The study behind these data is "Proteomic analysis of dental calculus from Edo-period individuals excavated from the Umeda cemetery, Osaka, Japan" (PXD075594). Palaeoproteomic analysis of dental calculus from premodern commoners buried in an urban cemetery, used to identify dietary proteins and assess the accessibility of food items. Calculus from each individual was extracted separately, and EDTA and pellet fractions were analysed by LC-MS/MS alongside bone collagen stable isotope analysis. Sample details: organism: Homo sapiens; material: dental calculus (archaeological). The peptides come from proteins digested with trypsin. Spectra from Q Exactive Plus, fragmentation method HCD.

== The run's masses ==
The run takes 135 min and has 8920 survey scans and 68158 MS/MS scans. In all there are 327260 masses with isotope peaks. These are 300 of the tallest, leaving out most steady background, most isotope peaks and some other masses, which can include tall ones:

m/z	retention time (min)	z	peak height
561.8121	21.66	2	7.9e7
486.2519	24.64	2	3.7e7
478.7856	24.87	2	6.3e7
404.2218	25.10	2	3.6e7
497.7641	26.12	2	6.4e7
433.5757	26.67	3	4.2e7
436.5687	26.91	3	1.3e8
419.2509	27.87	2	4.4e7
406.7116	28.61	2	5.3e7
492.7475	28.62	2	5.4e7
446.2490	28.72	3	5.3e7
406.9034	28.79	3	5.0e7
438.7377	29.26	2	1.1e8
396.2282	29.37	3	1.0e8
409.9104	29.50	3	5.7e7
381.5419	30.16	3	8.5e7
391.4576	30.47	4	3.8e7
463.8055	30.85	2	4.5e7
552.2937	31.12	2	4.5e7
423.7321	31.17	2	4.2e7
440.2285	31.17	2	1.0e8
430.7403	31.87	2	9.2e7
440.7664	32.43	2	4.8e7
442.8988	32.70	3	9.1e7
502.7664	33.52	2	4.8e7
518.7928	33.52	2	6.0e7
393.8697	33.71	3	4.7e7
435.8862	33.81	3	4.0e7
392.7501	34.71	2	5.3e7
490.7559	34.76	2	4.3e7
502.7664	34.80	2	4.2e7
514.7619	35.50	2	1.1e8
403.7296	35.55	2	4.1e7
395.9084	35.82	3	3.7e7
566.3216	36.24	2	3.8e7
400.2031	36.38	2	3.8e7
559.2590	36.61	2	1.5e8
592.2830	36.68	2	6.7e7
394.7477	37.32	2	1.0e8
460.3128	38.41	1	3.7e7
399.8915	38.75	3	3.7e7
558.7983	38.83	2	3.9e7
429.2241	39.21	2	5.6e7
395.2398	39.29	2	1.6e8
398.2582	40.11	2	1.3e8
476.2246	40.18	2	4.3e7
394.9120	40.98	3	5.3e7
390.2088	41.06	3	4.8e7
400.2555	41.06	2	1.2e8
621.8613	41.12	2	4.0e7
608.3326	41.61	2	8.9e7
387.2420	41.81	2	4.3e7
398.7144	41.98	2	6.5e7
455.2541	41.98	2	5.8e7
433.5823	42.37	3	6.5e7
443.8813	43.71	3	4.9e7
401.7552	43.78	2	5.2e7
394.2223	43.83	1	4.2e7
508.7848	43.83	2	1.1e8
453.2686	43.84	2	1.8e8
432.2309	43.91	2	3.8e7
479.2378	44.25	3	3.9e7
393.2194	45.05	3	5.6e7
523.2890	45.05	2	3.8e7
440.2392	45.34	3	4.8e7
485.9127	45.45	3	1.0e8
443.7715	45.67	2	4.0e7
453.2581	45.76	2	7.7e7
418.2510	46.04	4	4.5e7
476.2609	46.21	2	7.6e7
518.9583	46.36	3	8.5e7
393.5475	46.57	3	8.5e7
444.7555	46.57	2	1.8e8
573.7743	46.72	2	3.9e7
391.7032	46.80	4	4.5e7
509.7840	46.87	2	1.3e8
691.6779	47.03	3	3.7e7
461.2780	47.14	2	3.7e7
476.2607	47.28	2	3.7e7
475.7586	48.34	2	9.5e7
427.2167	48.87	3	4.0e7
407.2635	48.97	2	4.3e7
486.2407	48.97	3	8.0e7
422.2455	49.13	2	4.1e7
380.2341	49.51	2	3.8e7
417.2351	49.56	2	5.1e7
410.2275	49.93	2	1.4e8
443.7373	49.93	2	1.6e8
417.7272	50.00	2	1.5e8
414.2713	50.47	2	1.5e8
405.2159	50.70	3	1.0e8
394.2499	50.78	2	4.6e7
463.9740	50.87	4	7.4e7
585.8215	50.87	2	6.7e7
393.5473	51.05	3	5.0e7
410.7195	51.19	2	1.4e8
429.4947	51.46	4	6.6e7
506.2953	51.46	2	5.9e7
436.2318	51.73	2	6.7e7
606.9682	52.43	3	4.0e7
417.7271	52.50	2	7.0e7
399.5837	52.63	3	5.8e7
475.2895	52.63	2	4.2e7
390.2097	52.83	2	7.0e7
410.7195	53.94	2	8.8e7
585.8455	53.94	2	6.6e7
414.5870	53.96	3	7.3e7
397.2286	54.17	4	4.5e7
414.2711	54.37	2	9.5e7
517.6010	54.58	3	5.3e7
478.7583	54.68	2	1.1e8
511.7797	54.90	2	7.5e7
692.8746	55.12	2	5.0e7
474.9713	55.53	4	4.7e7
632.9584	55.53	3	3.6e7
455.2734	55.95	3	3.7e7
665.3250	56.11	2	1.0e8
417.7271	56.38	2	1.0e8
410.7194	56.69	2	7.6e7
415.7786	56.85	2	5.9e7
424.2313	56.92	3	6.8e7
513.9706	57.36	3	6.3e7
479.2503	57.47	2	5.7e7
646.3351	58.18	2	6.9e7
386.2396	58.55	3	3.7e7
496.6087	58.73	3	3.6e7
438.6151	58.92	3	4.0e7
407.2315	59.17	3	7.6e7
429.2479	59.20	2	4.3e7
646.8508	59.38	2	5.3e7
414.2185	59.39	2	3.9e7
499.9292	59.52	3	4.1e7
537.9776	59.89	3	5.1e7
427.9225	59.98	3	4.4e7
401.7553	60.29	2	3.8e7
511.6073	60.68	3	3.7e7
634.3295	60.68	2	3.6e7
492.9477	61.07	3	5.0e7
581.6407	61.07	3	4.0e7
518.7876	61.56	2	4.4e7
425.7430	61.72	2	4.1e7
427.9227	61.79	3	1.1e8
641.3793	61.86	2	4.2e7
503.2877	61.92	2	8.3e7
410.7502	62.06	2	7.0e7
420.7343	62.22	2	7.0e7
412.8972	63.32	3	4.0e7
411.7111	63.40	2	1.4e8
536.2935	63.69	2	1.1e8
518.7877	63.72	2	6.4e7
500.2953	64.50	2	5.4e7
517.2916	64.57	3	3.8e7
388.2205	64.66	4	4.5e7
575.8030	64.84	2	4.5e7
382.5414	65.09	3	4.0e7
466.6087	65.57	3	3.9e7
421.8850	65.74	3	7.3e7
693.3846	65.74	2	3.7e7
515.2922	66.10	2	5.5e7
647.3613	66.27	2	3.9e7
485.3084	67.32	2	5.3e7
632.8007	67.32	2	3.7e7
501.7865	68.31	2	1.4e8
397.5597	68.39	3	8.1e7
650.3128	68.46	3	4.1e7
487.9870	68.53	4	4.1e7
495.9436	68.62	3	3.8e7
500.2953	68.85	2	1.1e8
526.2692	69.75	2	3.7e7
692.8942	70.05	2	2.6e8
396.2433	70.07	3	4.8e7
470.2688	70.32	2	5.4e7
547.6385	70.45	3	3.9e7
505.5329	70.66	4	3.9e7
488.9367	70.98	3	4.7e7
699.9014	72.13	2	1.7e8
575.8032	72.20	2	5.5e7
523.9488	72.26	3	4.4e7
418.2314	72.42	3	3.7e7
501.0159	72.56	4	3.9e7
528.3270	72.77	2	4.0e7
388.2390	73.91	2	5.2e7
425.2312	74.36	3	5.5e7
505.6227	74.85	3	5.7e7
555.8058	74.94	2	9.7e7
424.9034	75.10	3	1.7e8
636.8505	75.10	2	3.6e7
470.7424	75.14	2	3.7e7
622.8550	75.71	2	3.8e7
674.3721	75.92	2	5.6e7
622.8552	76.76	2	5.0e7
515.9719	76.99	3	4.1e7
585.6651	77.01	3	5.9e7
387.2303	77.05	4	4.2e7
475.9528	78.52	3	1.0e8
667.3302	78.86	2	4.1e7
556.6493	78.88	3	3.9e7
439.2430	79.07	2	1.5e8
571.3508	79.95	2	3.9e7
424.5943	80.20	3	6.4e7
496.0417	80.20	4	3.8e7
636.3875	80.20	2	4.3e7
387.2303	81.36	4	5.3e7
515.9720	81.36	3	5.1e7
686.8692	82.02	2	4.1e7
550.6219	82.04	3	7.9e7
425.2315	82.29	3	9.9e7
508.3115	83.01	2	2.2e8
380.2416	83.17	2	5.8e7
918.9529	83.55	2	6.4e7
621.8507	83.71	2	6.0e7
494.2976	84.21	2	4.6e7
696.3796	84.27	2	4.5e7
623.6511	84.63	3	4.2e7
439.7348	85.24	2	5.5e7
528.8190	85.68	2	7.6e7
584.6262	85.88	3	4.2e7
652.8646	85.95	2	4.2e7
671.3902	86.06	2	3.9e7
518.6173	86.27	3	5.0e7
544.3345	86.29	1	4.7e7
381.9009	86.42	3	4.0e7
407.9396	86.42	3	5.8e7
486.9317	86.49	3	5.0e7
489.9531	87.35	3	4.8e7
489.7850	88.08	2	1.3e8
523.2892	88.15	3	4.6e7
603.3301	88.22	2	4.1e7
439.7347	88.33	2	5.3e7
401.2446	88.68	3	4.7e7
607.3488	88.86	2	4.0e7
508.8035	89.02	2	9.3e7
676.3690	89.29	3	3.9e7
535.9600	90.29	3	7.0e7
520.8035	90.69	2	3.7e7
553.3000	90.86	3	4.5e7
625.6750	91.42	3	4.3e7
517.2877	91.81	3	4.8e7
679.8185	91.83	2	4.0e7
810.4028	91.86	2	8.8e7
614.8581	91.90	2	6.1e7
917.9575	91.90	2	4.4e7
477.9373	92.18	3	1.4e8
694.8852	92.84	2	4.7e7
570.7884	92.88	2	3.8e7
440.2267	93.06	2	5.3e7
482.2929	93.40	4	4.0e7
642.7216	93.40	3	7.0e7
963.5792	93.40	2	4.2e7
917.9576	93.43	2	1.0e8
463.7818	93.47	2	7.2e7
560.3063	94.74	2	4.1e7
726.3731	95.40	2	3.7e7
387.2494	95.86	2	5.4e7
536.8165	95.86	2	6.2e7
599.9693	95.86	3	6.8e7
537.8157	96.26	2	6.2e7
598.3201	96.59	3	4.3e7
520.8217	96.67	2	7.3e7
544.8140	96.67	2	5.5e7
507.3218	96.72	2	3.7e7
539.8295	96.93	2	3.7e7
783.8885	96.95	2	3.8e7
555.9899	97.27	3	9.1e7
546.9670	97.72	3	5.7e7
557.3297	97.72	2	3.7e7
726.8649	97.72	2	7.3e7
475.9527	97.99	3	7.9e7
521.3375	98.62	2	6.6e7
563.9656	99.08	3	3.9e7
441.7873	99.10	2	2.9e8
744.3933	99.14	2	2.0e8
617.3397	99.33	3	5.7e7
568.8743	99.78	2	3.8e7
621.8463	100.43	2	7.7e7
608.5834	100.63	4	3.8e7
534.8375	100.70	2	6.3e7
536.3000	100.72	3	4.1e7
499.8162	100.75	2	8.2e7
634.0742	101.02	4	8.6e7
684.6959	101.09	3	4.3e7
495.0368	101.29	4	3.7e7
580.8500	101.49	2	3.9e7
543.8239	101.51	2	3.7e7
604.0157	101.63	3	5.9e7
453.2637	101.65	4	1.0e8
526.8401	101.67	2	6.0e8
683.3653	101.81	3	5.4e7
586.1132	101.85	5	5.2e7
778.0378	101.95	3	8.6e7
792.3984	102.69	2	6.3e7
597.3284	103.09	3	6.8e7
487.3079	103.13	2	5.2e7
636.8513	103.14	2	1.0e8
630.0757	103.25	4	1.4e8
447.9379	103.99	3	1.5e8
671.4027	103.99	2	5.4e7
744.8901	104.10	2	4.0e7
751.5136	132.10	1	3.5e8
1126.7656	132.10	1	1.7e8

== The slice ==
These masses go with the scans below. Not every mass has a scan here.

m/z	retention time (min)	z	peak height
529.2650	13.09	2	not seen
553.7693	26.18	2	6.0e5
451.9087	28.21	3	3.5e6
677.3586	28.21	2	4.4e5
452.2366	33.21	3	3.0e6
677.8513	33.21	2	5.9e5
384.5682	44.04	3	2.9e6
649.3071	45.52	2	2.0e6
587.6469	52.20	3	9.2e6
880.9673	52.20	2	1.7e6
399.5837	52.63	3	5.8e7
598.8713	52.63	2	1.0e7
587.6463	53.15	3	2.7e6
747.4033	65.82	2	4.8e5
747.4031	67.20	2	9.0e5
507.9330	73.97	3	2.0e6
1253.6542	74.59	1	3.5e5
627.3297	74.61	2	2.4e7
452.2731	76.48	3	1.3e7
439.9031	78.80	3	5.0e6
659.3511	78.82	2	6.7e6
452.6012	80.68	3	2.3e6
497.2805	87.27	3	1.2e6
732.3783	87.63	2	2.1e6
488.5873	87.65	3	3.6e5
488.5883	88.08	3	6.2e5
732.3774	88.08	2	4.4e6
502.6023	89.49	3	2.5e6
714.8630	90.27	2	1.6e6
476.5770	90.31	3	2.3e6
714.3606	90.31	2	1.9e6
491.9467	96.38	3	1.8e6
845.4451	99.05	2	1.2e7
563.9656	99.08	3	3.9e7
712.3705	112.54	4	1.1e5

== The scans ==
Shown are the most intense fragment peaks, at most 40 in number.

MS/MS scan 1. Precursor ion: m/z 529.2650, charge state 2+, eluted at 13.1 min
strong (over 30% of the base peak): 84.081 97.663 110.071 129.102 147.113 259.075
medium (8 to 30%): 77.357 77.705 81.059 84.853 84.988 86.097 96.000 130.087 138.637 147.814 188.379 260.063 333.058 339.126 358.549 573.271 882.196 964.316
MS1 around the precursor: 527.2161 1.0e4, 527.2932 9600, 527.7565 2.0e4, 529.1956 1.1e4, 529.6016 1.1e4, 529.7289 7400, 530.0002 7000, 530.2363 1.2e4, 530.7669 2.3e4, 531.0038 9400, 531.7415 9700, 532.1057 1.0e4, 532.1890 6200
Peak annotations: no assignments
Sequence: no peptide assigned

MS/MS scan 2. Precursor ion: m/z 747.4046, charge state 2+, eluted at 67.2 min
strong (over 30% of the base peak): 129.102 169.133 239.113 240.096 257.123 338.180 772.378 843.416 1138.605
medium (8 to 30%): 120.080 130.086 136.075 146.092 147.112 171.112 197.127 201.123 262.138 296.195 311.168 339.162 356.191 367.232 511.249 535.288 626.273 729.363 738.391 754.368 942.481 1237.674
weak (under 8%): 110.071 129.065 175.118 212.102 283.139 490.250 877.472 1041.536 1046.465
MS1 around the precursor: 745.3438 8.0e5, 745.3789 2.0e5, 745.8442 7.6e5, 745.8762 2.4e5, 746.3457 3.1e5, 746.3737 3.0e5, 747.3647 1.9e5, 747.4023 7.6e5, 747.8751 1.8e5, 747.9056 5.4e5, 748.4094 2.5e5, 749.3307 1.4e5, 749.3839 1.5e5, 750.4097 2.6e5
Peak annotations:
- y1-H2O, 129.102
- y1-NH3, 130.086
- y1, 147.112
- internal-VP-CO, 169.133
- internal-VA, 171.112
- internal-VP, 197.127
- b2-H2O, 239.113
- b2-NH3, 240.096
- b2, 257.123
- y2, 262.138
- internal-PGQ, 283.139
- internal-VPV, 296.195
- b3-H2O, 338.180
- b3-NH3, 339.162
- b3, 356.191
- internal-PVVA, 367.232
- y4, 490.250
- internal-PGQLD, 511.249
- b5-NH3, 535.288
- internal-PGQLDD, 626.273
- p-H2O²⁺, 738.391
- y7-H2O, 754.368
- y7, 772.378
- y8, 843.416
- y9, 942.481
- y11, 1138.605
- y12, 1237.674
Sequence: QQVPVVAPGQLDDK
Probability correct: 0.99
Competing matches: none

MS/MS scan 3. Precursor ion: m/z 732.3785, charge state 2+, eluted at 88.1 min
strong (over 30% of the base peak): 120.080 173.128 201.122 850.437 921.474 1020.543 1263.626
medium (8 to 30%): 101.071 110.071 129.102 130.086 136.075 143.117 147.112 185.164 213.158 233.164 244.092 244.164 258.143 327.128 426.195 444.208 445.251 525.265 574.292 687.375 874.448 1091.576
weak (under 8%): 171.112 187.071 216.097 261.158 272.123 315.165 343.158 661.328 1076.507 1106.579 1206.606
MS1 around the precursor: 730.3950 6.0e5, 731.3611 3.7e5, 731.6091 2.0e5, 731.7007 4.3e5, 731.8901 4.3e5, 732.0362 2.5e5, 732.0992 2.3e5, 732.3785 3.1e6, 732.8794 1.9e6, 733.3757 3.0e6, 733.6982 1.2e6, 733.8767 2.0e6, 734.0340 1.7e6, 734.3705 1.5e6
Peak annotations:
- immonium Q, 101.071
- immonium Y, 136.075
- internal-AV-CO, 143.117
- internal-AV, 171.112
- a2, 173.128
- internal-DA, 187.071
- b2, 201.122
- internal-GDA, 244.092
- b3, 258.143
- y3-NH3, 272.123
- internal-VGDA, 343.158
- b5-H2O, 426.195
- b5, 444.208
- y4, 445.251
- b6-H2O, 525.265
- y5, 574.292
- y6, 687.375
- y7, 850.437
- y8, 921.474
- y9, 1020.543
- y10, 1091.576
- y11, 1206.606
- y12, 1263.626
Sequence: TVGDAVAYIERAQA
Probability correct: 0.99
Competing matches: none

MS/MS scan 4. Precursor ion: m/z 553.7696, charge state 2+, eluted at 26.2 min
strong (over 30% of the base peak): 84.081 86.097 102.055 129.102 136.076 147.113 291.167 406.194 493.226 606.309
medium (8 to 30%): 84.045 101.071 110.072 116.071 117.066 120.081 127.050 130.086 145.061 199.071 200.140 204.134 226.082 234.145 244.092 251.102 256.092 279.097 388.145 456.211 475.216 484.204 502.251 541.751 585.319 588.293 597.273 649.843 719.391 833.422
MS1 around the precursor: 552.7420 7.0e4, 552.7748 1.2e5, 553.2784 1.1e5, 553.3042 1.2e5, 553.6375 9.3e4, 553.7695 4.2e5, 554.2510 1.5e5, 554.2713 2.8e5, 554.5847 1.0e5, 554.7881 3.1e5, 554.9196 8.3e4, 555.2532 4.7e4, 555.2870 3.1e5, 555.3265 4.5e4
Peak annotations:
- immonium E-H2O, 84.045
- immonium K-NH3, 84.081
- immonium L/I, 86.097
- immonium E, 102.055
- a2, 117.066
- b2-H2O, 127.050
- y1-H2O, 129.102
- y1-NH3, 130.086
- b2, 145.061
- y1, 147.113
- internal-EN-H2O, 226.082
- y2, 234.145
- internal-EN, 244.092
- b3-H2O, 256.092
- y3, 291.167
- b4, 388.145
- y4, 406.194
- y5-H2O, 475.216
- b5-NH3, 484.204
- y5, 493.226
- y6-H2O, 588.293
- y6, 606.309
- y7, 719.391
Sequence: GSENIISN[Deamidated]GSK
Probability correct: 0.50
Competing matches: GSENLISN[Deamidated]GSK (confidence 0.50)

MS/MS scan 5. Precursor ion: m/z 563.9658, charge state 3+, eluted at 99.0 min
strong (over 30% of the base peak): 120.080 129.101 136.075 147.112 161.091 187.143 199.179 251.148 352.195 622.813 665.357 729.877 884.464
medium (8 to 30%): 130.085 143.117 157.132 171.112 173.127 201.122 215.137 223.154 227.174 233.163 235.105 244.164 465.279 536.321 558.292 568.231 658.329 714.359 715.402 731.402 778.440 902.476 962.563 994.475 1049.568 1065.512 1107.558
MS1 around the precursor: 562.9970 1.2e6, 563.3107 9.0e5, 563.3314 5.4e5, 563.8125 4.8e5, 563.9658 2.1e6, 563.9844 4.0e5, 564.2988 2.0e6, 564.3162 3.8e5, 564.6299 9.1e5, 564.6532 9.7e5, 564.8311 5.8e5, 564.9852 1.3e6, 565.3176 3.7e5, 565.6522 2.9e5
Peak annotations:
- y2, 161.091
- a2, 187.143
- b2, 215.137
- b3, 352.195
- b4, 465.279
- b5, 536.321
- b6, 665.357
- b13²⁺, 729.877
- b7, 778.440
- b9, 962.563
Sequence: TIHLAEILAHTEEAAA
Probability correct: 0.99
Competing matches: none

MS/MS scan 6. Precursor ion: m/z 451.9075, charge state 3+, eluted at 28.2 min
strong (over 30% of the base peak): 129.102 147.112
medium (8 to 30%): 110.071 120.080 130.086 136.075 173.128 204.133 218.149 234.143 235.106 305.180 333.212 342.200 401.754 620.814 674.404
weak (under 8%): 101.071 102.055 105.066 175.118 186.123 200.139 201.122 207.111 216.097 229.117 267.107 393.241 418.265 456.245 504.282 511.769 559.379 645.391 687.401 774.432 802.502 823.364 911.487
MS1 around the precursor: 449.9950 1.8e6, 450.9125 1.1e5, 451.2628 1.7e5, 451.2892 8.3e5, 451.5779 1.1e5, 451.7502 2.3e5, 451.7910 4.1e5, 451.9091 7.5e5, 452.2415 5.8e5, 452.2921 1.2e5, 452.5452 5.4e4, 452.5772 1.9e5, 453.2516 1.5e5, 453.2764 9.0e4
Peak annotations:
- immonium Q, 101.071
- immonium E, 102.055
- immonium H, 110.071
- y1-H2O, 129.102
- y1-NH3, 130.086
- y1, 147.112
- a2, 173.128
- y2-H2O, 186.123
- b2, 201.122
- y2, 204.133
- y3, 305.180
- y4, 418.265
- y9²⁺, 456.245
- y10-NH3²⁺, 511.769
- y12²⁺, 620.814
- y7, 645.391
- y8, 774.432
- y9, 911.487
Sequence: LSNQHEAGVLTGK
Probability correct: 0.99
Competing matches: none

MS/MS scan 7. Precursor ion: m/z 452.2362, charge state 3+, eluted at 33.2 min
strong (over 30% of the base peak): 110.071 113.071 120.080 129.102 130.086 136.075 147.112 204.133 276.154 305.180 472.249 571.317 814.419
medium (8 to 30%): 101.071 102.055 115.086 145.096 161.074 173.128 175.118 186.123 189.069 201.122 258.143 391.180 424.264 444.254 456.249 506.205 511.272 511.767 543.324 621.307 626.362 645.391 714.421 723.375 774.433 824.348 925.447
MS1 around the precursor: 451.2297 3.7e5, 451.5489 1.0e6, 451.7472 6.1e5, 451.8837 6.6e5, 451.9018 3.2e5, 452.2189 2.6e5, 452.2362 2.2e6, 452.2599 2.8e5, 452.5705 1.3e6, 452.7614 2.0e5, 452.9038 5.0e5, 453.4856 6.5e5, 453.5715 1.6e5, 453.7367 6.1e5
Against scan 6, this peptide measures about 0.99 Da heavier. The peaks in common include scan 6's b2, y1, y2, y3, y7, y8 and y9²⁺. Shifted by that mass, divided by the ion's charge: scan 6's y12²⁺ to 621.307.
Peak annotations:
- immonium Q, 101.071
- immonium E, 102.055
- immonium H, 110.071
- y1-H2O, 129.102
- y1-NH3, 130.086
- y1, 147.112
- a2, 173.128
- y2-H2O, 186.123
- b2, 201.122
- y2, 204.133
- y3, 305.180
- b7²⁺, 391.180
- y9²⁺, 456.249
- y10-H2O²⁺, 511.272
- y10-NH3²⁺, 511.767
- y12²⁺, 621.307
- y7, 645.391
- y8, 774.433
Sequence: LSN[Deamidated]QHEAGVLTGK
Probability correct: 0.55
Competing matches: LSNQ[Deamidated]HEAGVLTGK (confidence 0.40)

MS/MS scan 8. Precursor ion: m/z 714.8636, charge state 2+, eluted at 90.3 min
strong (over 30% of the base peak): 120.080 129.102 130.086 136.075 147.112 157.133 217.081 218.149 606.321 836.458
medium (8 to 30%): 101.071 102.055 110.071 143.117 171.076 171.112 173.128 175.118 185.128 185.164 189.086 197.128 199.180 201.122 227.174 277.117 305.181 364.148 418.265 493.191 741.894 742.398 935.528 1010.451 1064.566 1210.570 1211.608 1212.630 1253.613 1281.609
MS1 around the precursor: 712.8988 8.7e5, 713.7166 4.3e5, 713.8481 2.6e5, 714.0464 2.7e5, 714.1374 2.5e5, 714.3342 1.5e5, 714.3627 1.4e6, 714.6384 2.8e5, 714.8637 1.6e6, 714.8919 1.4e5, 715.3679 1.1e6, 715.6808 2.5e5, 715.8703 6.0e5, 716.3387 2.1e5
Peak annotations:
- immonium E, 102.055
- immonium F, 120.080
- y1-H2O, 129.102
- y1-NH3, 130.086
- y1, 147.112
- a2, 189.086
- y2-NH3, 201.122
- b2, 217.081
- y2, 218.149
- internal-FE, 277.117
- y3, 305.181
- b3, 364.148
- y4, 418.265
- b4, 493.191
- y10²⁺, 606.321
- y7, 836.458
- y8, 935.528
- b8, 1010.451
- y9, 1064.566
- b10, 1210.570
- a11, 1253.613
- b11, 1281.609
Sequence: TDFEVFRDLSAK as its M+1 isotope
Probability correct: 0.99
Competing matches: none

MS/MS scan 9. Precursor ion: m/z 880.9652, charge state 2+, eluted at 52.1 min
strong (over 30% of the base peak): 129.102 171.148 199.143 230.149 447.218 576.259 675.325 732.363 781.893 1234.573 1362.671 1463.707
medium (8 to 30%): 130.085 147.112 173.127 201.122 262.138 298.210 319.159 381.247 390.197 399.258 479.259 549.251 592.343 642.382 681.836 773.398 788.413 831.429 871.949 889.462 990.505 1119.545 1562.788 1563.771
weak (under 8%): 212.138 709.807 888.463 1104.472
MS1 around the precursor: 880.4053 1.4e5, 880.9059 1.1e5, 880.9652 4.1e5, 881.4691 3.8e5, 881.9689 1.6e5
Peak annotations:
- y1-H2O, 129.102
- y1-NH3, 130.085
- y1, 147.112
- a2, 171.148
- internal-VT-CO, 173.127
- b2, 199.143
- internal-VT, 201.122
- internal-TK-H2O, 212.138
- internal-TK, 230.149
- y2, 262.138
- b3, 298.210
- y3, 319.159
- b4-H2O, 381.247
- y4, 390.197
- b4, 399.258
- y5, 447.218
- y6, 576.259
- b6, 642.382
- y7, 675.325
- y13²⁺, 681.836
- y14²⁺, 732.363
- y15²⁺, 781.893
- y8, 788.413
- y16²⁺, 831.429
- p-H2O²⁺, 871.949
- y9, 889.462
- y10, 990.505
- y11, 1119.545
- y12, 1234.573
- y13, 1362.671
- y14, 1463.707
- y15, 1562.788
Sequence: VVVTKDETTLVEGAGDK
Probability correct: 0.50
Competing matches: VVVTKDETTIVEGAGDK (confidence 0.50)

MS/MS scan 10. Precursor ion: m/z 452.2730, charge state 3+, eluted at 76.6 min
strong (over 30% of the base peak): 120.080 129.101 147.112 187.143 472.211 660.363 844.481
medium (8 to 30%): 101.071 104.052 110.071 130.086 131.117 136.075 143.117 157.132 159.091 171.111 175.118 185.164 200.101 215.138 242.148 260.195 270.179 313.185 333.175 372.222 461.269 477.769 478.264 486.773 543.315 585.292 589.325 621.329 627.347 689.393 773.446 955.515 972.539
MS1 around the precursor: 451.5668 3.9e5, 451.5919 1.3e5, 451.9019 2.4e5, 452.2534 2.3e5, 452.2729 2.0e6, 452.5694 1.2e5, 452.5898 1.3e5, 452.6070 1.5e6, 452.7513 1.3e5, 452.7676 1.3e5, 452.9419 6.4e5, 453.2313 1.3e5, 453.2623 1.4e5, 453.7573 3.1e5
Peak annotations:
- immonium Q, 101.071
- y1-H2O, 129.101
- y1-NH3, 130.086
- a2, 143.117
- y1, 147.112
- b2, 171.111
- internal-QA, 200.101
- internal-IQ, 242.148
- b3, 270.179
- internal-IQA, 313.185
- y3, 333.175
- y4, 461.269
- y9-H2O²⁺, 477.769
- y9-NH3²⁺, 478.264
- y9²⁺, 486.773
- y10²⁺, 543.315
- y5, 589.325
- y6, 660.363
- y7, 773.446
- y8, 844.481
- y9-NH3, 955.515
- y9, 972.539
Sequence: LGVIQALAQKADK
Probability correct: 0.99
Competing matches: none

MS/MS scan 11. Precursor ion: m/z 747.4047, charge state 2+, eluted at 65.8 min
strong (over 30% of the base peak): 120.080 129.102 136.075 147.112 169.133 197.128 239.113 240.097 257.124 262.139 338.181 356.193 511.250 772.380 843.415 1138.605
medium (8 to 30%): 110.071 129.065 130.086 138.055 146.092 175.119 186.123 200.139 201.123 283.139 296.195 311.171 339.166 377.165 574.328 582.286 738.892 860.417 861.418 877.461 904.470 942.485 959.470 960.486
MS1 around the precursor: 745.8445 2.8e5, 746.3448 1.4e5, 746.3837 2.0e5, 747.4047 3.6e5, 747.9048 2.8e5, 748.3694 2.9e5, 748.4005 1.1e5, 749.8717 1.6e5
Same precursor as scan 2. Recurring here: scan 2's b2, b3, y1, y2, y7, y8, y9 and y11.
Peak annotations:
- y1-H2O, 129.102
- y1-NH3, 130.086
- y1, 147.112
- internal-VP-CO, 169.133
- internal-VP, 197.128
- b2-H2O, 239.113
- b2-NH3, 240.097
- b2, 257.124
- y2, 262.139
- internal-PGQ, 283.139
- internal-VPV, 296.195
- b3-H2O, 338.181
- b3-NH3, 339.166
- b3, 356.193
- y3, 377.165
- internal-PGQLD, 511.250
- p-NH3²⁺, 738.892
- y7, 772.380
- y8, 843.415
- y9, 942.485
- y11, 1138.605
Sequence: QQVPVVAPGQLDDK
Probability correct: 0.98
Competing matches: none

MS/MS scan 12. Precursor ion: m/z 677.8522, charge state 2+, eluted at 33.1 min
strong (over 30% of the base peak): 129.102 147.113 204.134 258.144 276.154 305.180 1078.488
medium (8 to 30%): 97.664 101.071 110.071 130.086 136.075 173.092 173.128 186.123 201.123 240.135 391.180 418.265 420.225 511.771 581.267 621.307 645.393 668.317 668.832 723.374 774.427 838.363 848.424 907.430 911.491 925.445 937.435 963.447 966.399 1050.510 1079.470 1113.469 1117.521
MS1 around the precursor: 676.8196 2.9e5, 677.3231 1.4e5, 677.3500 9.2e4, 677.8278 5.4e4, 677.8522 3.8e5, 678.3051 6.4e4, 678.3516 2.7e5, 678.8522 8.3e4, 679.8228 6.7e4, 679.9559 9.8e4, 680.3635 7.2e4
Relative to scan 6, the neutral mass is about 0.99 Da heavier. Shared peaks include that scan's b2, y1, y2, y3, y4, y7, y8 and y9. Moved by the same mass, divided by the ion's charge: scan 6's y12²⁺ to 621.307.
Peak annotations:
- immonium Q, 101.071
- immonium H, 110.071
- y1-H2O, 129.102
- y1-NH3, 130.086
- y1, 147.113
- a2, 173.128
- y2-H2O, 186.123
- b2, 201.123
- y2, 204.134
- y3, 305.180
- b7²⁺, 391.180
- y4, 418.265
- y10-NH3²⁺, 511.771
- b5, 581.267
- y12²⁺, 621.307
- y7, 645.393
- y8, 774.427
- b8, 838.363
- y9, 911.491
- b9, 937.435
- b10, 1050.510
Sequence: LSN[Deamidated]QHEAGVLTGK
Probability correct: 0.60
Competing matches: LSNQ[Deamidated]HEAGVLTGK (confidence 0.35)

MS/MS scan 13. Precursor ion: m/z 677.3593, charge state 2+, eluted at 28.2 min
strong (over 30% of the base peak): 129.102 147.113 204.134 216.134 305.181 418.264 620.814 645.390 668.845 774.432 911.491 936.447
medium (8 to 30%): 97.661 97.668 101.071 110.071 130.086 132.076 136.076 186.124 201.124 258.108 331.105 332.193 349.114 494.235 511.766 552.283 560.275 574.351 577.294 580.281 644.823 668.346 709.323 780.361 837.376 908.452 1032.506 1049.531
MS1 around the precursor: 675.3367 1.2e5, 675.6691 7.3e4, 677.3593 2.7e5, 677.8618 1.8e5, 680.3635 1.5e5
The same neutral mass as scan 6, in a different charge state and at about the same time. Recurring here: that scan's y1, y2, y3, y4, y7, y8, y9 and y12²⁺.
Peak annotations:
- immonium Q, 101.071
- immonium H, 110.071
- y1-H2O, 129.102
- y1-NH3, 130.086
- y1, 147.113
- y2-H2O, 186.124
- b2, 201.124
- y2, 204.134
- internal-EAG, 258.108
- y3, 305.181
- y4, 418.264
- y10-NH3²⁺, 511.766
- a5, 552.283
- y6, 574.351
- y11²⁺, 577.294
- b5, 580.281
- y12²⁺, 620.814
- y7, 645.390
- p-H2O²⁺, 668.346
- p-NH3²⁺, 668.845
- b6, 709.323
- y8, 774.432
- b7, 780.361
- b8, 837.376
- a9, 908.452
- y9, 911.491
- b9, 936.447
- b10-NH3, 1032.506
- b10, 1049.531
Sequence: LSNQHEAGVLTGK
Probability correct: 0.99
Competing matches: none

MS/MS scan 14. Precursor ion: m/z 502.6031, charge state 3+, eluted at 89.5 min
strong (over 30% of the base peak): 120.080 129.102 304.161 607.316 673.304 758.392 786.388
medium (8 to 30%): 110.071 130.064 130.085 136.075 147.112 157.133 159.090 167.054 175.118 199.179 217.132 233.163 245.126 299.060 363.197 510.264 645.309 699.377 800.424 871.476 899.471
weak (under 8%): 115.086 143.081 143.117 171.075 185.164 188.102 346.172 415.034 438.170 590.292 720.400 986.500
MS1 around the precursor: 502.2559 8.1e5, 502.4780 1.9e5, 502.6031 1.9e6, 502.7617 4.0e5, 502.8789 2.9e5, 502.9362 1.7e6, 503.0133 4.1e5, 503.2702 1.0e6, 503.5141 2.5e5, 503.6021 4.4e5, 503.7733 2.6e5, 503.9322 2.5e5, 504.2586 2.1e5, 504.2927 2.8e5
Peak annotations:
- immonium F, 120.080
- y1, 175.118
- internal-PF-CO, 217.132
- internal-PF, 245.126
- y5²⁺, 304.161
- y3-NH3, 346.172
- y3, 363.197
- y4, 510.264
- y5-NH3, 590.292
- y5, 607.316
- a6, 645.309
- b6, 673.304
- y6, 720.400
- a7, 758.392
- b7, 786.388
- a8, 871.476
- b8, 899.471
Sequence: NAREMALLPFTSR
Probability correct: 0.99
Competing matches: none

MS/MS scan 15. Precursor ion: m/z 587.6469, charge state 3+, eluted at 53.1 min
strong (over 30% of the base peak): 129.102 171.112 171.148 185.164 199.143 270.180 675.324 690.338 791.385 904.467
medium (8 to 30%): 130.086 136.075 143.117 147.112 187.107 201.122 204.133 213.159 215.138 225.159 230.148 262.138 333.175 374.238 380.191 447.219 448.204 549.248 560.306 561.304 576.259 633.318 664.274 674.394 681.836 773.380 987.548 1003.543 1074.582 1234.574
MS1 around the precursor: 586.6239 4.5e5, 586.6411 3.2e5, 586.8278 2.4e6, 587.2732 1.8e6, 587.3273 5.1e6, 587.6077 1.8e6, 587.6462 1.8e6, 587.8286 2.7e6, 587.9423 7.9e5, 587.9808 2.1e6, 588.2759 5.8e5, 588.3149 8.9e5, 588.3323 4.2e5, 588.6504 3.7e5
Peak annotations:
- y1-H2O, 129.102
- y1-NH3, 130.086
- y1, 147.112
- a2, 171.148
- b2, 199.143
- y2, 262.138
- y5, 447.219
- y6, 576.259
- y7, 675.324
- y13²⁺, 681.836
- y15-NH3²⁺, 773.380
- y12, 1234.574
Sequence: VVVTKDETTLVEGAGDK
Probability correct: 0.50
Competing matches: VVVTKDETTIVEGAGDK (confidence 0.50)

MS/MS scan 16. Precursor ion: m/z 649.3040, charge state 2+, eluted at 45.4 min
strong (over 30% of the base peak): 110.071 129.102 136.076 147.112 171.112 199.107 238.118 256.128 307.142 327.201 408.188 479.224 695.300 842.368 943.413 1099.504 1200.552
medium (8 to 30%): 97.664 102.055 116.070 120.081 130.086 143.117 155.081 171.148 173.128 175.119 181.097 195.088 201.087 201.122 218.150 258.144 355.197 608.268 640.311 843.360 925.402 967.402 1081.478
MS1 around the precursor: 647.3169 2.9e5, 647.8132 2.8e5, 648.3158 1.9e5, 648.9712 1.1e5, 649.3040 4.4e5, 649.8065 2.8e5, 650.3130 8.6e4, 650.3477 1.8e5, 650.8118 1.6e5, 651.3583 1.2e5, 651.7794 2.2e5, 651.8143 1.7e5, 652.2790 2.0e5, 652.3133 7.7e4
Peak annotations:
- immonium E, 102.055
- immonium F, 120.081
- y1-H2O, 129.102
- y1-NH3, 130.086
- y1, 147.112
- a2, 171.112
- internal-VT-CO, 173.128
- b2-H2O, 181.097
- b2, 199.107
- internal-EA, 201.087
- internal-VT, 201.122
- b3-H2O, 238.118
- b3, 256.128
- internal-TGV, 258.144
- y2, 307.142
- a4, 327.201
- b4, 355.197
- y3, 408.188
- y4, 479.224
- y5, 608.268
- y6, 695.300
- y7, 842.368
- y8-H2O, 925.402
- y8, 943.413
- y10, 1099.504
- y11, 1200.552
Sequence: PTGVTFSEATC[Carbamidomethyl]K
Probability correct: 0.90
Competing matches: none

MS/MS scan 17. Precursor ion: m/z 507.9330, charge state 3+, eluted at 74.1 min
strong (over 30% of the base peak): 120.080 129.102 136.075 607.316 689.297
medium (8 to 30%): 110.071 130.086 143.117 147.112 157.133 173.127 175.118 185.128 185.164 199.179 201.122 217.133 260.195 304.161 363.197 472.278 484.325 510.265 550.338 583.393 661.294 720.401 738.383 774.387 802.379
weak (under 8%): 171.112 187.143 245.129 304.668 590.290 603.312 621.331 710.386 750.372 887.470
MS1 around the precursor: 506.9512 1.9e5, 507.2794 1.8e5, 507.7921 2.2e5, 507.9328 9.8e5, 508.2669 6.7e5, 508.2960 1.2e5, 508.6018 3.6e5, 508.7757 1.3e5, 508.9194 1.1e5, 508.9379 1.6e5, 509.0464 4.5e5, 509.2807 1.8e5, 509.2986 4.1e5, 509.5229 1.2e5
Relative to scan 14, this peptide measures about 15.99 Da heavier. Recurring here: scan 14's y1, y3, y4, y5, y5²⁺ and y6. Shifted by that mass: scan 14's b6 to 689.297, b7 to 802.379.
Peak annotations:
- immonium F, 120.080
- internal-AL-CO, 157.133
- y1, 175.118
- internal-AL, 185.128
- internal-PF-CO, 217.133
- internal-PF, 245.129
- y5²⁺, 304.161
- y3, 363.197
- y4, 510.265
- y5-NH3, 590.290
- y5, 607.316
- b6, 689.297
- y6, 720.401
- b7-CH4SO, 738.383
- a7, 774.387
- b7, 802.379
Sequence: NAREM[Oxidation]ALLPFTSR
Probability correct: 0.99
Competing matches: none

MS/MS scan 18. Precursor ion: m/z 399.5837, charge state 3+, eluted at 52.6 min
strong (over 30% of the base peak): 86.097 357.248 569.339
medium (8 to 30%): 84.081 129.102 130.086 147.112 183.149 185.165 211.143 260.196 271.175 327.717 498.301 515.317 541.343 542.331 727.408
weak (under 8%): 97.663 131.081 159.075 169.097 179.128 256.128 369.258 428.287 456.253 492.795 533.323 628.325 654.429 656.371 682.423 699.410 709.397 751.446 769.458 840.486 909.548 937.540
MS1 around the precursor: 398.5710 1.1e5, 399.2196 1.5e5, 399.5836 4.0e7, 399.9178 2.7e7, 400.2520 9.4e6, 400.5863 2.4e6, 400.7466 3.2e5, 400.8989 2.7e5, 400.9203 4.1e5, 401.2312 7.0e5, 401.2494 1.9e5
Peak annotations:
- immonium K-NH3, 84.081
- immonium L/I, 86.097
- y1-H2O, 129.102
- y1-NH3, 130.086
- internal-SA-CO, 131.081
- y1, 147.112
- internal-SA, 159.075
- internal-AP, 169.097
- y3²⁺, 179.128
- internal-PL-CO, 183.149
- a2, 185.165
- internal-PL, 211.143
- internal-SAP, 256.128
- y2, 260.196
- y3, 357.248
- b3, 369.258
- y4, 428.287
- internal-VREA, 456.253
- y9²⁺, 492.795
- b4, 498.301
- y5, 515.317
- y10-H2O²⁺, 533.323
- a5, 541.343
- y10²⁺, 542.331
- b5, 569.339
- a6, 654.429
- b6, 682.423
- b7-H2O, 751.446
- b7, 769.458
- b8, 840.486
- a9, 909.548
- b9, 937.540
Sequence: IVREALSAPLK
Probability correct: 0.99
Competing matches: none

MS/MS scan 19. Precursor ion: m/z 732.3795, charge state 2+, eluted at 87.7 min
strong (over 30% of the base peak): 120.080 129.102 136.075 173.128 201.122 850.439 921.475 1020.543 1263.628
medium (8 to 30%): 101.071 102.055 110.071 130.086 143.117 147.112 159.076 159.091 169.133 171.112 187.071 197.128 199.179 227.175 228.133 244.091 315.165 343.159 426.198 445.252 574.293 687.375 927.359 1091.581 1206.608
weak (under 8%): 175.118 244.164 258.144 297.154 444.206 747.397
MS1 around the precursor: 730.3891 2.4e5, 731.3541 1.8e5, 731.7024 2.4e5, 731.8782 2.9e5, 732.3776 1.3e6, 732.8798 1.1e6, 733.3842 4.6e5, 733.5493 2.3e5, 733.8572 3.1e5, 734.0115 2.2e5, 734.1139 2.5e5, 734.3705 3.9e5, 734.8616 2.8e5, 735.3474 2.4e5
The same precursor as scan 3 and at about the same time. The peaks in common include that scan's y5, y6, y7, y8, y9, y10, y11 and y12.
Peak annotations:
- immonium Q, 101.071
- immonium E, 102.055
- immonium Y, 136.075
- internal-AV-CO, 143.117
- internal-DA-CO, 159.076
- internal-AV, 171.112
- a2, 173.128
- internal-DA, 187.071
- b2, 201.122
- internal-GDA, 244.091
- b3, 258.144
- internal-VGDA, 343.159
- b5-H2O, 426.198
- b5, 444.206
- y4, 445.252
- y5, 574.293
- y6, 687.375
- y7, 850.439
- y8, 921.475
- y9, 1020.543
- y10, 1091.581
- y11, 1206.608
- y12, 1263.628
Sequence: TVGDAVAYIERAQA
Probability correct: 0.99
Competing matches: none

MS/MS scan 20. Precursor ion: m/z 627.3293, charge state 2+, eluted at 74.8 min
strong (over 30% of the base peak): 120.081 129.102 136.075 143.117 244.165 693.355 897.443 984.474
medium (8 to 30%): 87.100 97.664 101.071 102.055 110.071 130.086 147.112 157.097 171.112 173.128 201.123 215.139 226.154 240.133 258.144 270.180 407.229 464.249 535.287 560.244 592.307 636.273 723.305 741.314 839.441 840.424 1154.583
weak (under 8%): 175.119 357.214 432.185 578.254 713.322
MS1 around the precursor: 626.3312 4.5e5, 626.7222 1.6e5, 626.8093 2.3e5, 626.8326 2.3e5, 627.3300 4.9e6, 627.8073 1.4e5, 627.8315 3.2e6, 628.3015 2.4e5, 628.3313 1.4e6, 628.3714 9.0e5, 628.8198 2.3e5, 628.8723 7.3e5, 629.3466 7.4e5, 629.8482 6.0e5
Peak annotations:
- immonium F, 120.081
- a2, 129.102
- y1-NH3, 130.086
- immonium Y, 136.075
- internal-GI-CO, 143.117
- y1, 147.112
- b2, 157.097
- internal-GI, 171.112
- internal-IS-CO, 173.128
- internal-IS, 201.123
- y2-H2O, 226.154
- internal-GIS-H2O, 240.133
- y2, 244.165
- internal-GIS, 258.144
- b3, 270.180
- b4, 357.214
- y3, 407.229
- y4, 464.249
- y5, 535.287
- y6, 592.307
- y7, 693.355
- y8, 840.424
- y9, 897.443
- y10, 984.474
- y12, 1154.583
Sequence: VGISGFTGAGYPK
Probability correct: 0.99
Competing matches: none

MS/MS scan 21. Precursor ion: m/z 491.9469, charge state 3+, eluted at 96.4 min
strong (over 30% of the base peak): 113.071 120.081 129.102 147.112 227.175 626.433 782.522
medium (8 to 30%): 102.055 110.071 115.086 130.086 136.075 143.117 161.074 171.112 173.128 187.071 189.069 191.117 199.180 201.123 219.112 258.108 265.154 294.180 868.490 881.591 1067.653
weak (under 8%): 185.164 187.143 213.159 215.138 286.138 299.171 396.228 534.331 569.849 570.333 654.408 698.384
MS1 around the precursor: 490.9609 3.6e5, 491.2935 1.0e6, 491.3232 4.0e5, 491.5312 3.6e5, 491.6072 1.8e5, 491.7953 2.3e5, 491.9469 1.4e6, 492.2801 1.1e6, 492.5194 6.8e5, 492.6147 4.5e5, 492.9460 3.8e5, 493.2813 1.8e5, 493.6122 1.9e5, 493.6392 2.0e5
Peak annotations:
- immonium E, 102.055
- immonium F, 120.081
- y1-H2O, 129.102
- y1-NH3, 130.086
- y1, 147.112
- a2, 161.074
- internal-GE, 187.071
- y3²⁺, 187.143
- b2, 189.069
- internal-FA-CO, 191.117
- internal-LL-CO, 199.180
- internal-FA, 219.112
- internal-LL, 227.175
- internal-AGE, 258.108
- internal-GEV, 286.138
- y10²⁺, 534.331
- y11²⁺, 569.849
- y5, 626.433
- y7, 782.522
- y8, 881.591
- y10, 1067.653
Sequence: GMFAGEVGVPRLLK
Probability correct: 0.99
Competing matches: none

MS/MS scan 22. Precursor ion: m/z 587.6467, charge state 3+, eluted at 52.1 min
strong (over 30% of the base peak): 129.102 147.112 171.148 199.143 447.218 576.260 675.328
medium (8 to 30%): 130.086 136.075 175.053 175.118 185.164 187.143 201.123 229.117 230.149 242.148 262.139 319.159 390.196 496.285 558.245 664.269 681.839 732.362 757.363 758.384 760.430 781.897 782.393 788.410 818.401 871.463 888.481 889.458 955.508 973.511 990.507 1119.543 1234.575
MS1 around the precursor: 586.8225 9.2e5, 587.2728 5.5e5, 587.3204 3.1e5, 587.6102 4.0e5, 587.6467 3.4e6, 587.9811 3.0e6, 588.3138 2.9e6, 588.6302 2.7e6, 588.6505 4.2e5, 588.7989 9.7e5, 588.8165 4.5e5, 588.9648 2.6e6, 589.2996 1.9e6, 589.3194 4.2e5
Peak annotations:
- y1-H2O, 129.102
- y1-NH3, 130.086
- y1, 147.112
- a2, 171.148
- b2, 199.143
- internal-VT, 201.123
- internal-VE, 229.117
- internal-TK, 230.149
- y2, 262.139
- y3, 319.159
- y4, 390.196
- y5, 447.218
- y6-H2O, 558.245
- y6, 576.260
- y7, 675.328
- y13²⁺, 681.839
- y14²⁺, 732.362
- y15²⁺, 781.897
- y15²⁺+i, 782.393
- y8, 788.410
- y9, 889.458
- b9-H2O, 955.508
- b9, 973.511
- y10, 990.507
- y11, 1119.543
- y12, 1234.575
Sequence: VVVTKDETTLVEGAGDK
Probability correct: 0.50
Competing matches: VVVTKDETTIVEGAGDK (confidence 0.50)

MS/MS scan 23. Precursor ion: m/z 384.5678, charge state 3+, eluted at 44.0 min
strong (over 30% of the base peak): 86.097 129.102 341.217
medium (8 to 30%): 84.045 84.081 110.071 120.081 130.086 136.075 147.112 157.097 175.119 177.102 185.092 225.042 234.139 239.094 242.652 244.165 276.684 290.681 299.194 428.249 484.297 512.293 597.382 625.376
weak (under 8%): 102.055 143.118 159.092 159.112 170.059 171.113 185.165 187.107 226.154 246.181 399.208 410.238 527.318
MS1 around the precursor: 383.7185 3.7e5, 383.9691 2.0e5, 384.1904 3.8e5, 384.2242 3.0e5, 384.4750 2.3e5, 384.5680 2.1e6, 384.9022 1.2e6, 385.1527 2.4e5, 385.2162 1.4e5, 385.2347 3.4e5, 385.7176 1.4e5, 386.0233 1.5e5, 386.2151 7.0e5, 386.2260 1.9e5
Peak annotations:
- immonium Q-NH3, 84.045
- immonium K-NH3, 84.081
- immonium L/I, 86.097
- y1-H2O, 129.102
- y1-NH3, 130.086
- y1, 147.112
- internal-SP-CO, 157.097
- internal-VS-CO, 159.112
- y3²⁺, 171.113
- internal-SP, 185.092
- internal-VS, 187.107
- y2-H2O, 226.154
- y2, 244.165
- y3, 341.217
- b4, 399.208
- y4-H2O, 410.238
- y4, 428.249
- a5, 484.297
- b5, 512.293
- y5, 527.318
- a6, 597.382
- b6, 625.376
Sequence: GQRGLIVSPPK
Probability correct: 0.99
Competing matches: none

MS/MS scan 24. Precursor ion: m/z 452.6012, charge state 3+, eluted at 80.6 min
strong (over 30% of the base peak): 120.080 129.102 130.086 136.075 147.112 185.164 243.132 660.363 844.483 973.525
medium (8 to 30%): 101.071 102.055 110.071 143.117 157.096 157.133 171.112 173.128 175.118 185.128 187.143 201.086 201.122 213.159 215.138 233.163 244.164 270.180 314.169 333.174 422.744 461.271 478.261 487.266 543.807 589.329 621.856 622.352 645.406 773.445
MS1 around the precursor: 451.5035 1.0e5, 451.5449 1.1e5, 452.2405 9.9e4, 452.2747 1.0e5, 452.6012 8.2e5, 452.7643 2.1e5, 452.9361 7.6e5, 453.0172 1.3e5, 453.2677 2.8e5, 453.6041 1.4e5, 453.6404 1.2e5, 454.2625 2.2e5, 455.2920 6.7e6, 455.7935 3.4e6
Against scan 10, the neutral mass is about 0.98 Da heavier. The peaks in common include scan 10's b3, y1, y3, y4, y5, y6, y7 and y8. Shifted by that mass, divided by the ion's charge: scan 10's y9 to 973.525, y9²⁺ to 487.266, y10²⁺ to 543.807.
Peak annotations:
- immonium Q, 101.071
- y1-H2O, 129.102
- y1-NH3, 130.086
- a2, 143.117
- y1, 147.112
- internal-GV, 157.096
- internal-AL-CO, 157.133
- b2, 171.112
- internal-AL, 185.128
- internal-VI-CO, 185.164
- internal-Q[Deamidated]A, 201.086
- internal-VI, 213.159
- internal-IQ[Deamidated]-CO, 215.138
- internal-IQ[Deamidated], 243.132
- b3, 270.180
- internal-IQ[Deamidated]A, 314.169
- y3, 333.174
- y8²⁺, 422.744
- y4, 461.271
- y9-H2O²⁺, 478.261
- y9²⁺, 487.266
- y10²⁺, 543.807
- y5, 589.329
- y12²⁺, 621.856
- y12²⁺+i, 622.352
- y6, 660.363
- y7, 773.445
- y8, 844.483
- y9, 973.525
Sequence: LGVIQ[Deamidated]ALAQKADK
Probability correct: 0.99
Competing matches: none

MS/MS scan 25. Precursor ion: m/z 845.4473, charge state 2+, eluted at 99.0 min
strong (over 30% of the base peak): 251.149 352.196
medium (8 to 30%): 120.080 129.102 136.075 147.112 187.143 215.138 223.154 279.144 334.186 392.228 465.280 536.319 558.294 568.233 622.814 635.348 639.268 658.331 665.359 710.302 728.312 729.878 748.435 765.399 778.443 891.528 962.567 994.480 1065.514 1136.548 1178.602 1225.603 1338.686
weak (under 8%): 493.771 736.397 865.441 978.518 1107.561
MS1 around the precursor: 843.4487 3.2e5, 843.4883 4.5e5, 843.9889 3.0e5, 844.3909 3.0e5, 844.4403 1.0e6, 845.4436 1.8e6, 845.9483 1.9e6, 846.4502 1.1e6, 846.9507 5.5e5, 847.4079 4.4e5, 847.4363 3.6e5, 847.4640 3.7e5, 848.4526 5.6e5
The same neutral mass as scan 5, at another charge and at about the same time. Recurring here: that scan's b2, b3, b4, b5, b6, b7, b9 and b13²⁺.
Peak annotations:
- a2, 187.143
- b2, 215.138
- internal-IH-CO, 223.154
- internal-IH, 251.149
- b3-H2O, 334.186
- b3, 352.196
- b4, 465.280
- b5, 536.319
- b6, 665.359
- y7-H2O, 710.302
- y7, 728.312
- b13²⁺, 729.878
- b14²⁺, 765.399
- b7, 778.443
- b8, 891.528
- b9, 962.567
- y11-H2O, 1136.548
- y12, 1225.603
- y13, 1338.686
Sequence: TIHLAEILAHTEEAAA
Probability correct: 0.99
Competing matches: none

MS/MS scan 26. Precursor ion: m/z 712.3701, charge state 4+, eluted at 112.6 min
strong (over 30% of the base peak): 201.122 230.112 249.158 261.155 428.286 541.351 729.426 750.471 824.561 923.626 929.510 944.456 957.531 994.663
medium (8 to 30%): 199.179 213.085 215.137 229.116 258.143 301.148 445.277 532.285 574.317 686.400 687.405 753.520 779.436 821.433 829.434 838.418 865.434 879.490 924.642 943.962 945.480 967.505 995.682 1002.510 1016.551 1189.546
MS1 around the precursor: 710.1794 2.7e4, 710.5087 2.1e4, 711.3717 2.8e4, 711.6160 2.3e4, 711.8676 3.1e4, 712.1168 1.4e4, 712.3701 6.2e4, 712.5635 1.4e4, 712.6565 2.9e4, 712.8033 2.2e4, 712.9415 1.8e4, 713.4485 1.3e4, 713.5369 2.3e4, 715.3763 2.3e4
Peak annotations:
- y2, 261.155
- y4, 445.277
- b5, 541.351
- y5, 574.317
- y6, 687.405
- b7, 729.426
- y17²⁺, 943.962
- y17²⁺+i, 944.456
- b9, 957.531
- y9, 1016.551
Sequence: ASRLITSLDPDTYADHASEIIEAINK as its M+3 isotope
Probability correct: 0.90
Competing matches: none

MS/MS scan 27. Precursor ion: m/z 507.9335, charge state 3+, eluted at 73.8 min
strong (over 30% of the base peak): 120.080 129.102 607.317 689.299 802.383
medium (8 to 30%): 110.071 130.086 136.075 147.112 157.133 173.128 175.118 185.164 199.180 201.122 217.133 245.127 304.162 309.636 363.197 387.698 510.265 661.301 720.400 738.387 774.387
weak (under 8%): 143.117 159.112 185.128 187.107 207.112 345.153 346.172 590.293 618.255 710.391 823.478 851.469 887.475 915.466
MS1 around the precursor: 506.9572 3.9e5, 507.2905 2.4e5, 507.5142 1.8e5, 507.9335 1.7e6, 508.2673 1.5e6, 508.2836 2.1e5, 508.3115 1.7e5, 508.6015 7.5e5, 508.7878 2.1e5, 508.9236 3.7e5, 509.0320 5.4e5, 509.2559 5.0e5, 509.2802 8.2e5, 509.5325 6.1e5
The same precursor as scan 17 and at about the same time. Recurring here: scan 17's b6, b7, y1, y3, y4, y5, y5²⁺ and y6.
Peak annotations:
- immonium F, 120.080
- internal-AL-CO, 157.133
- y1, 175.118
- internal-AL, 185.128
- internal-PF-CO, 217.133
- internal-PF, 245.127
- y5²⁺, 304.162
- b5²⁺, 309.636
- b6²⁺, 345.153
- y3-NH3, 346.172
- y3, 363.197
- y4, 510.265
- y5-NH3, 590.293
- y5, 607.317
- a6, 661.301
- b6, 689.299
- y6, 720.400
- b7-CH4SO, 738.387
- a7, 774.387
- b7, 802.383
- b8-CH4SO, 851.469
- a8, 887.475
- b8, 915.466
Sequence: NAREM[Oxidation]ALLPFTSR
Probability correct: 0.99
Competing matches: none

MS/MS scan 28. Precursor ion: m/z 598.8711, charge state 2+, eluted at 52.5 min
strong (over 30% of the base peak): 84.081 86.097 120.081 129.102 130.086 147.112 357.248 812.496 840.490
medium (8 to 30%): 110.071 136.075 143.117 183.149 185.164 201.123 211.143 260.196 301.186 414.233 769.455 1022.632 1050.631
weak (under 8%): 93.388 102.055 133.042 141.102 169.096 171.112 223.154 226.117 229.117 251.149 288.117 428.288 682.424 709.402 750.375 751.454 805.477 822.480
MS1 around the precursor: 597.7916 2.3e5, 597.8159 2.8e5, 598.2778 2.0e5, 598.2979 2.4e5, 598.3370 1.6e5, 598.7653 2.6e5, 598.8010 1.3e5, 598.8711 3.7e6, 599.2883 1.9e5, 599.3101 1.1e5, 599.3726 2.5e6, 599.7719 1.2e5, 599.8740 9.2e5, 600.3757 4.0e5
The same neutral mass as scan 18, at another charge and at about the same time. The peaks in common include scan 18's b6, b7, b8, y1, y2, y3 and y4.
Peak annotations:
- immonium K-NH3, 84.081
- immonium L/I, 86.097
- immonium E, 102.055
- y1-H2O, 129.102
- y1-NH3, 130.086
- internal-AP-CO, 141.102
- y1, 147.112
- internal-AP, 169.096
- internal-PL-CO, 183.149
- a2, 185.164
- internal-LS, 201.123
- internal-PL, 211.143
- y2, 260.196
- y3, 357.248
- y4, 428.288
- b6, 682.424
- b7, 769.455
- a8, 812.496
- b8-H2O, 822.480
- b8, 840.490
- a10, 1022.632
- b10, 1050.631
Sequence: IVREALSAPLK
Probability correct: 0.99
Competing matches: none

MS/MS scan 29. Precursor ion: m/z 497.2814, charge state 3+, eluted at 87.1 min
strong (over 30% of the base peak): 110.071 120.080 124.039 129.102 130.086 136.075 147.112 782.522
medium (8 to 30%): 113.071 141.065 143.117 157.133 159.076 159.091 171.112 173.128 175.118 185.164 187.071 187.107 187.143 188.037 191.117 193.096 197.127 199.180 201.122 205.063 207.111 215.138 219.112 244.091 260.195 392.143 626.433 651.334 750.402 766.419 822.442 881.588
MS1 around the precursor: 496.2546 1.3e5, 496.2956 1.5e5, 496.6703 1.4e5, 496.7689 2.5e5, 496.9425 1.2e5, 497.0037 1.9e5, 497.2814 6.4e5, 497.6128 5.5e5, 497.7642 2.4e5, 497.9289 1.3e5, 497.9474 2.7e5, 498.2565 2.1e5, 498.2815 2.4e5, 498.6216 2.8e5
Against scan 21, the neutral mass is about 16.00 Da heavier. The peaks in common include that scan's y1, y3²⁺, y5, y7 and y8.
Peak annotations:
- immonium F, 120.080
- y1-H2O, 129.102
- y1-NH3, 130.086
- b2-CH4SO, 141.065
- y1, 147.112
- y3²⁺, 187.143
- b2, 205.063
- y2, 260.195
- y5, 626.433
- y7, 782.522
- y8, 881.588
Sequence: GM[Oxidation]FAGEVGVPRLLK
Probability correct: 0.90
Competing matches: none

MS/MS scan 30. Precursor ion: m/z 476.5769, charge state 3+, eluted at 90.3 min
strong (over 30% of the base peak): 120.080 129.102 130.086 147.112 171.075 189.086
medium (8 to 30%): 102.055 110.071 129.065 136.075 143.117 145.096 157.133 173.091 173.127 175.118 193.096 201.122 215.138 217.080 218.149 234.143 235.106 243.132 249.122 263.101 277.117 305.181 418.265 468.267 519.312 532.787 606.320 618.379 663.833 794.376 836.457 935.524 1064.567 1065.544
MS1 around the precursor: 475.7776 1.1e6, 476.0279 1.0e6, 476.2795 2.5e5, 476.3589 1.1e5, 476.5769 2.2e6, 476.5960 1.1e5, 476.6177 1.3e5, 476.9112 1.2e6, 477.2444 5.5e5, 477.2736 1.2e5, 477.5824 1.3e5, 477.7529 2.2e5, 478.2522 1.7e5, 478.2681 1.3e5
Peak annotations:
- immonium E, 102.055
- immonium F, 120.080
- y1-H2O, 129.102
- y1-NH3, 130.086
- y1, 147.112
- a2, 189.086
- y2-NH3, 201.122
- b2, 217.080
- y2, 218.149
- internal-DF-CO, 235.106
- internal-FE-CO, 249.122
- internal-DF, 263.101
- internal-FE, 277.117
- y3, 305.181
- y4, 418.265
- y8²⁺, 468.267
- y9²⁺, 532.787
- y10²⁺, 606.320
- y11²⁺, 663.833
- y7, 836.457
- y8, 935.524
- y9, 1064.567
Sequence: TDFEVFRDLSAK
Probability correct: 0.99
Competing matches: none

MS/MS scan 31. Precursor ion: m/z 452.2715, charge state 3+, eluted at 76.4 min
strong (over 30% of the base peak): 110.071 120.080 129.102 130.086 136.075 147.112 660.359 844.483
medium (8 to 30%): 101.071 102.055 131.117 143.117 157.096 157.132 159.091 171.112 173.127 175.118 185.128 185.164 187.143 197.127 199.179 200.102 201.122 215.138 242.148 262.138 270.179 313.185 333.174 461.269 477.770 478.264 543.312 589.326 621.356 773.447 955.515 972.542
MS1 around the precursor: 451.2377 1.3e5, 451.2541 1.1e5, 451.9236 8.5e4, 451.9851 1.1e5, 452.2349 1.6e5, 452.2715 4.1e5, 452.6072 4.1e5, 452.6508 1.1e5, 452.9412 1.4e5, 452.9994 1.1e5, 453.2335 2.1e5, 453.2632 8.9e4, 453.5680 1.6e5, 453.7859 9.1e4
The same precursor as scan 10 and at about the same time. Recurring here: scan 10's y3, y4, y5, y6, y7, y8, y9 and y10²⁺.
Peak annotations:
- immonium Q, 101.071
- y1-H2O, 129.102
- y1-NH3, 130.086
- a2, 143.117
- y1, 147.112
- internal-GV, 157.096
- internal-AL-CO, 157.132
- b2, 171.112
- internal-AL, 185.128
- internal-QA, 200.102
- internal-IQ, 242.148
- y2, 262.138
- b3, 270.179
- internal-IQA, 313.185
- y3, 333.174
- y4, 461.269
- y9-H2O²⁺, 477.770
- y9-NH3²⁺, 478.264
- y10²⁺, 543.312
- y5, 589.326
- y12²⁺, 621.356
- y6, 660.359
- y7, 773.447
- y8, 844.483
- y9-NH3, 955.515
- y9, 972.542
Sequence: LGVIQALAQKADK
Probability correct: 0.99
Competing matches: none

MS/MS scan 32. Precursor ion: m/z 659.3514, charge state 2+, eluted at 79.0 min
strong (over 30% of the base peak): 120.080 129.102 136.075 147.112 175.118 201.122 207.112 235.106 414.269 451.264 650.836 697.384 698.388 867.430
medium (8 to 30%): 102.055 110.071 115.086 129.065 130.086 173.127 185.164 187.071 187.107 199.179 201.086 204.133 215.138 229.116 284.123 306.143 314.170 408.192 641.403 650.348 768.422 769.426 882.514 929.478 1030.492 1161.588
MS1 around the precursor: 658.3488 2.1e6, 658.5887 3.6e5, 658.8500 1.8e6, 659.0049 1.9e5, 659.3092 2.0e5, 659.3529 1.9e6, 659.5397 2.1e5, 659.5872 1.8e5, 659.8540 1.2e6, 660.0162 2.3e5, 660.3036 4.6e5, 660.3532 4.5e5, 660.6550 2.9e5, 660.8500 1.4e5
Peak annotations:
- immonium E, 102.055
- y1-H2O, 129.102
- y1-NH3, 130.086
- immonium Y, 136.075
- y1, 147.112
- y2-NH3, 187.107
- y2, 204.133
- a2, 207.112
- b2, 235.106
- internal-PAD, 284.123
- b3, 306.143
- internal-AEL, 314.170
- y4, 414.269
- y7, 697.384
- y7+i, 698.388
- y8, 768.422
- y8+i, 769.426
Sequence: AYAELAPADPLGK as its M+2 isotope
Probability correct: 0.99
Competing matches: none

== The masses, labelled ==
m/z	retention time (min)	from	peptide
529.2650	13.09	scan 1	unknown
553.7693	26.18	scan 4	GSENIISN[Deamidated]GSK (I or L uncertain)
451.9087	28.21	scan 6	LSNQHEAGVLTGK
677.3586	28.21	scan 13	LSNQHEAGVLTGK
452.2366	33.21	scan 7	LSN[Deamidated]QHEAGVLTGK (site uncertain)
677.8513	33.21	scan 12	LSN[Deamidated]QHEAGVLTGK (site uncertain)
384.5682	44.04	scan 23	GQRGLIVSPPK
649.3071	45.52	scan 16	PTGVTFSEATC[Carbamidomethyl]K
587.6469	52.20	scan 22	VVVTKDETTLVEGAGDK (I or L uncertain)
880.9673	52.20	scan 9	VVVTKDETTLVEGAGDK (I or L uncertain)
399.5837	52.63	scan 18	IVREALSAPLK
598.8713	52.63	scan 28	IVREALSAPLK
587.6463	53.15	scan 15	VVVTKDETTLVEGAGDK (I or L uncertain)
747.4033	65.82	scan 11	QQVPVVAPGQLDDK
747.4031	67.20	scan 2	QQVPVVAPGQLDDK
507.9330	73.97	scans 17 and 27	NAREM[Oxidation]ALLPFTSR
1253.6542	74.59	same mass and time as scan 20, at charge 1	VGISGFTGAGYPK
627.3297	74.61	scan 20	VGISGFTGAGYPK
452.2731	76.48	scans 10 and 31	LGVIQALAQKADK
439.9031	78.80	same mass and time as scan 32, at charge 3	AYAELAPADPLGK as its M+2 isotope
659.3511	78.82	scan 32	AYAELAPADPLGK as its M+2 isotope
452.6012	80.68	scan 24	LGVIQ[Deamidated]ALAQKADK
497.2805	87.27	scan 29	GM[Oxidation]FAGEVGVPRLLK
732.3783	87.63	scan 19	TVGDAVAYIERAQA
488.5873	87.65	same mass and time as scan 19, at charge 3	TVGDAVAYIERAQA
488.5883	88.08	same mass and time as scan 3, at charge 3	TVGDAVAYIERAQA
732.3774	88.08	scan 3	TVGDAVAYIERAQA
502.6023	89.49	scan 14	NAREMALLPFTSR
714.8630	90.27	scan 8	TDFEVFRDLSAK as its M+1 isotope
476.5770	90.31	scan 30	TDFEVFRDLSAK
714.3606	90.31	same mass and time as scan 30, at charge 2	TDFEVFRDLSAK
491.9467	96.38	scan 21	GMFAGEVGVPRLLK
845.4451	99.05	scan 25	TIHLAEILAHTEEAAA
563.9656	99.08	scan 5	TIHLAEILAHTEEAAA
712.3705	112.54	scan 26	ASRLITSLDPDTYADHASEIIEAINK as its M+3 isotope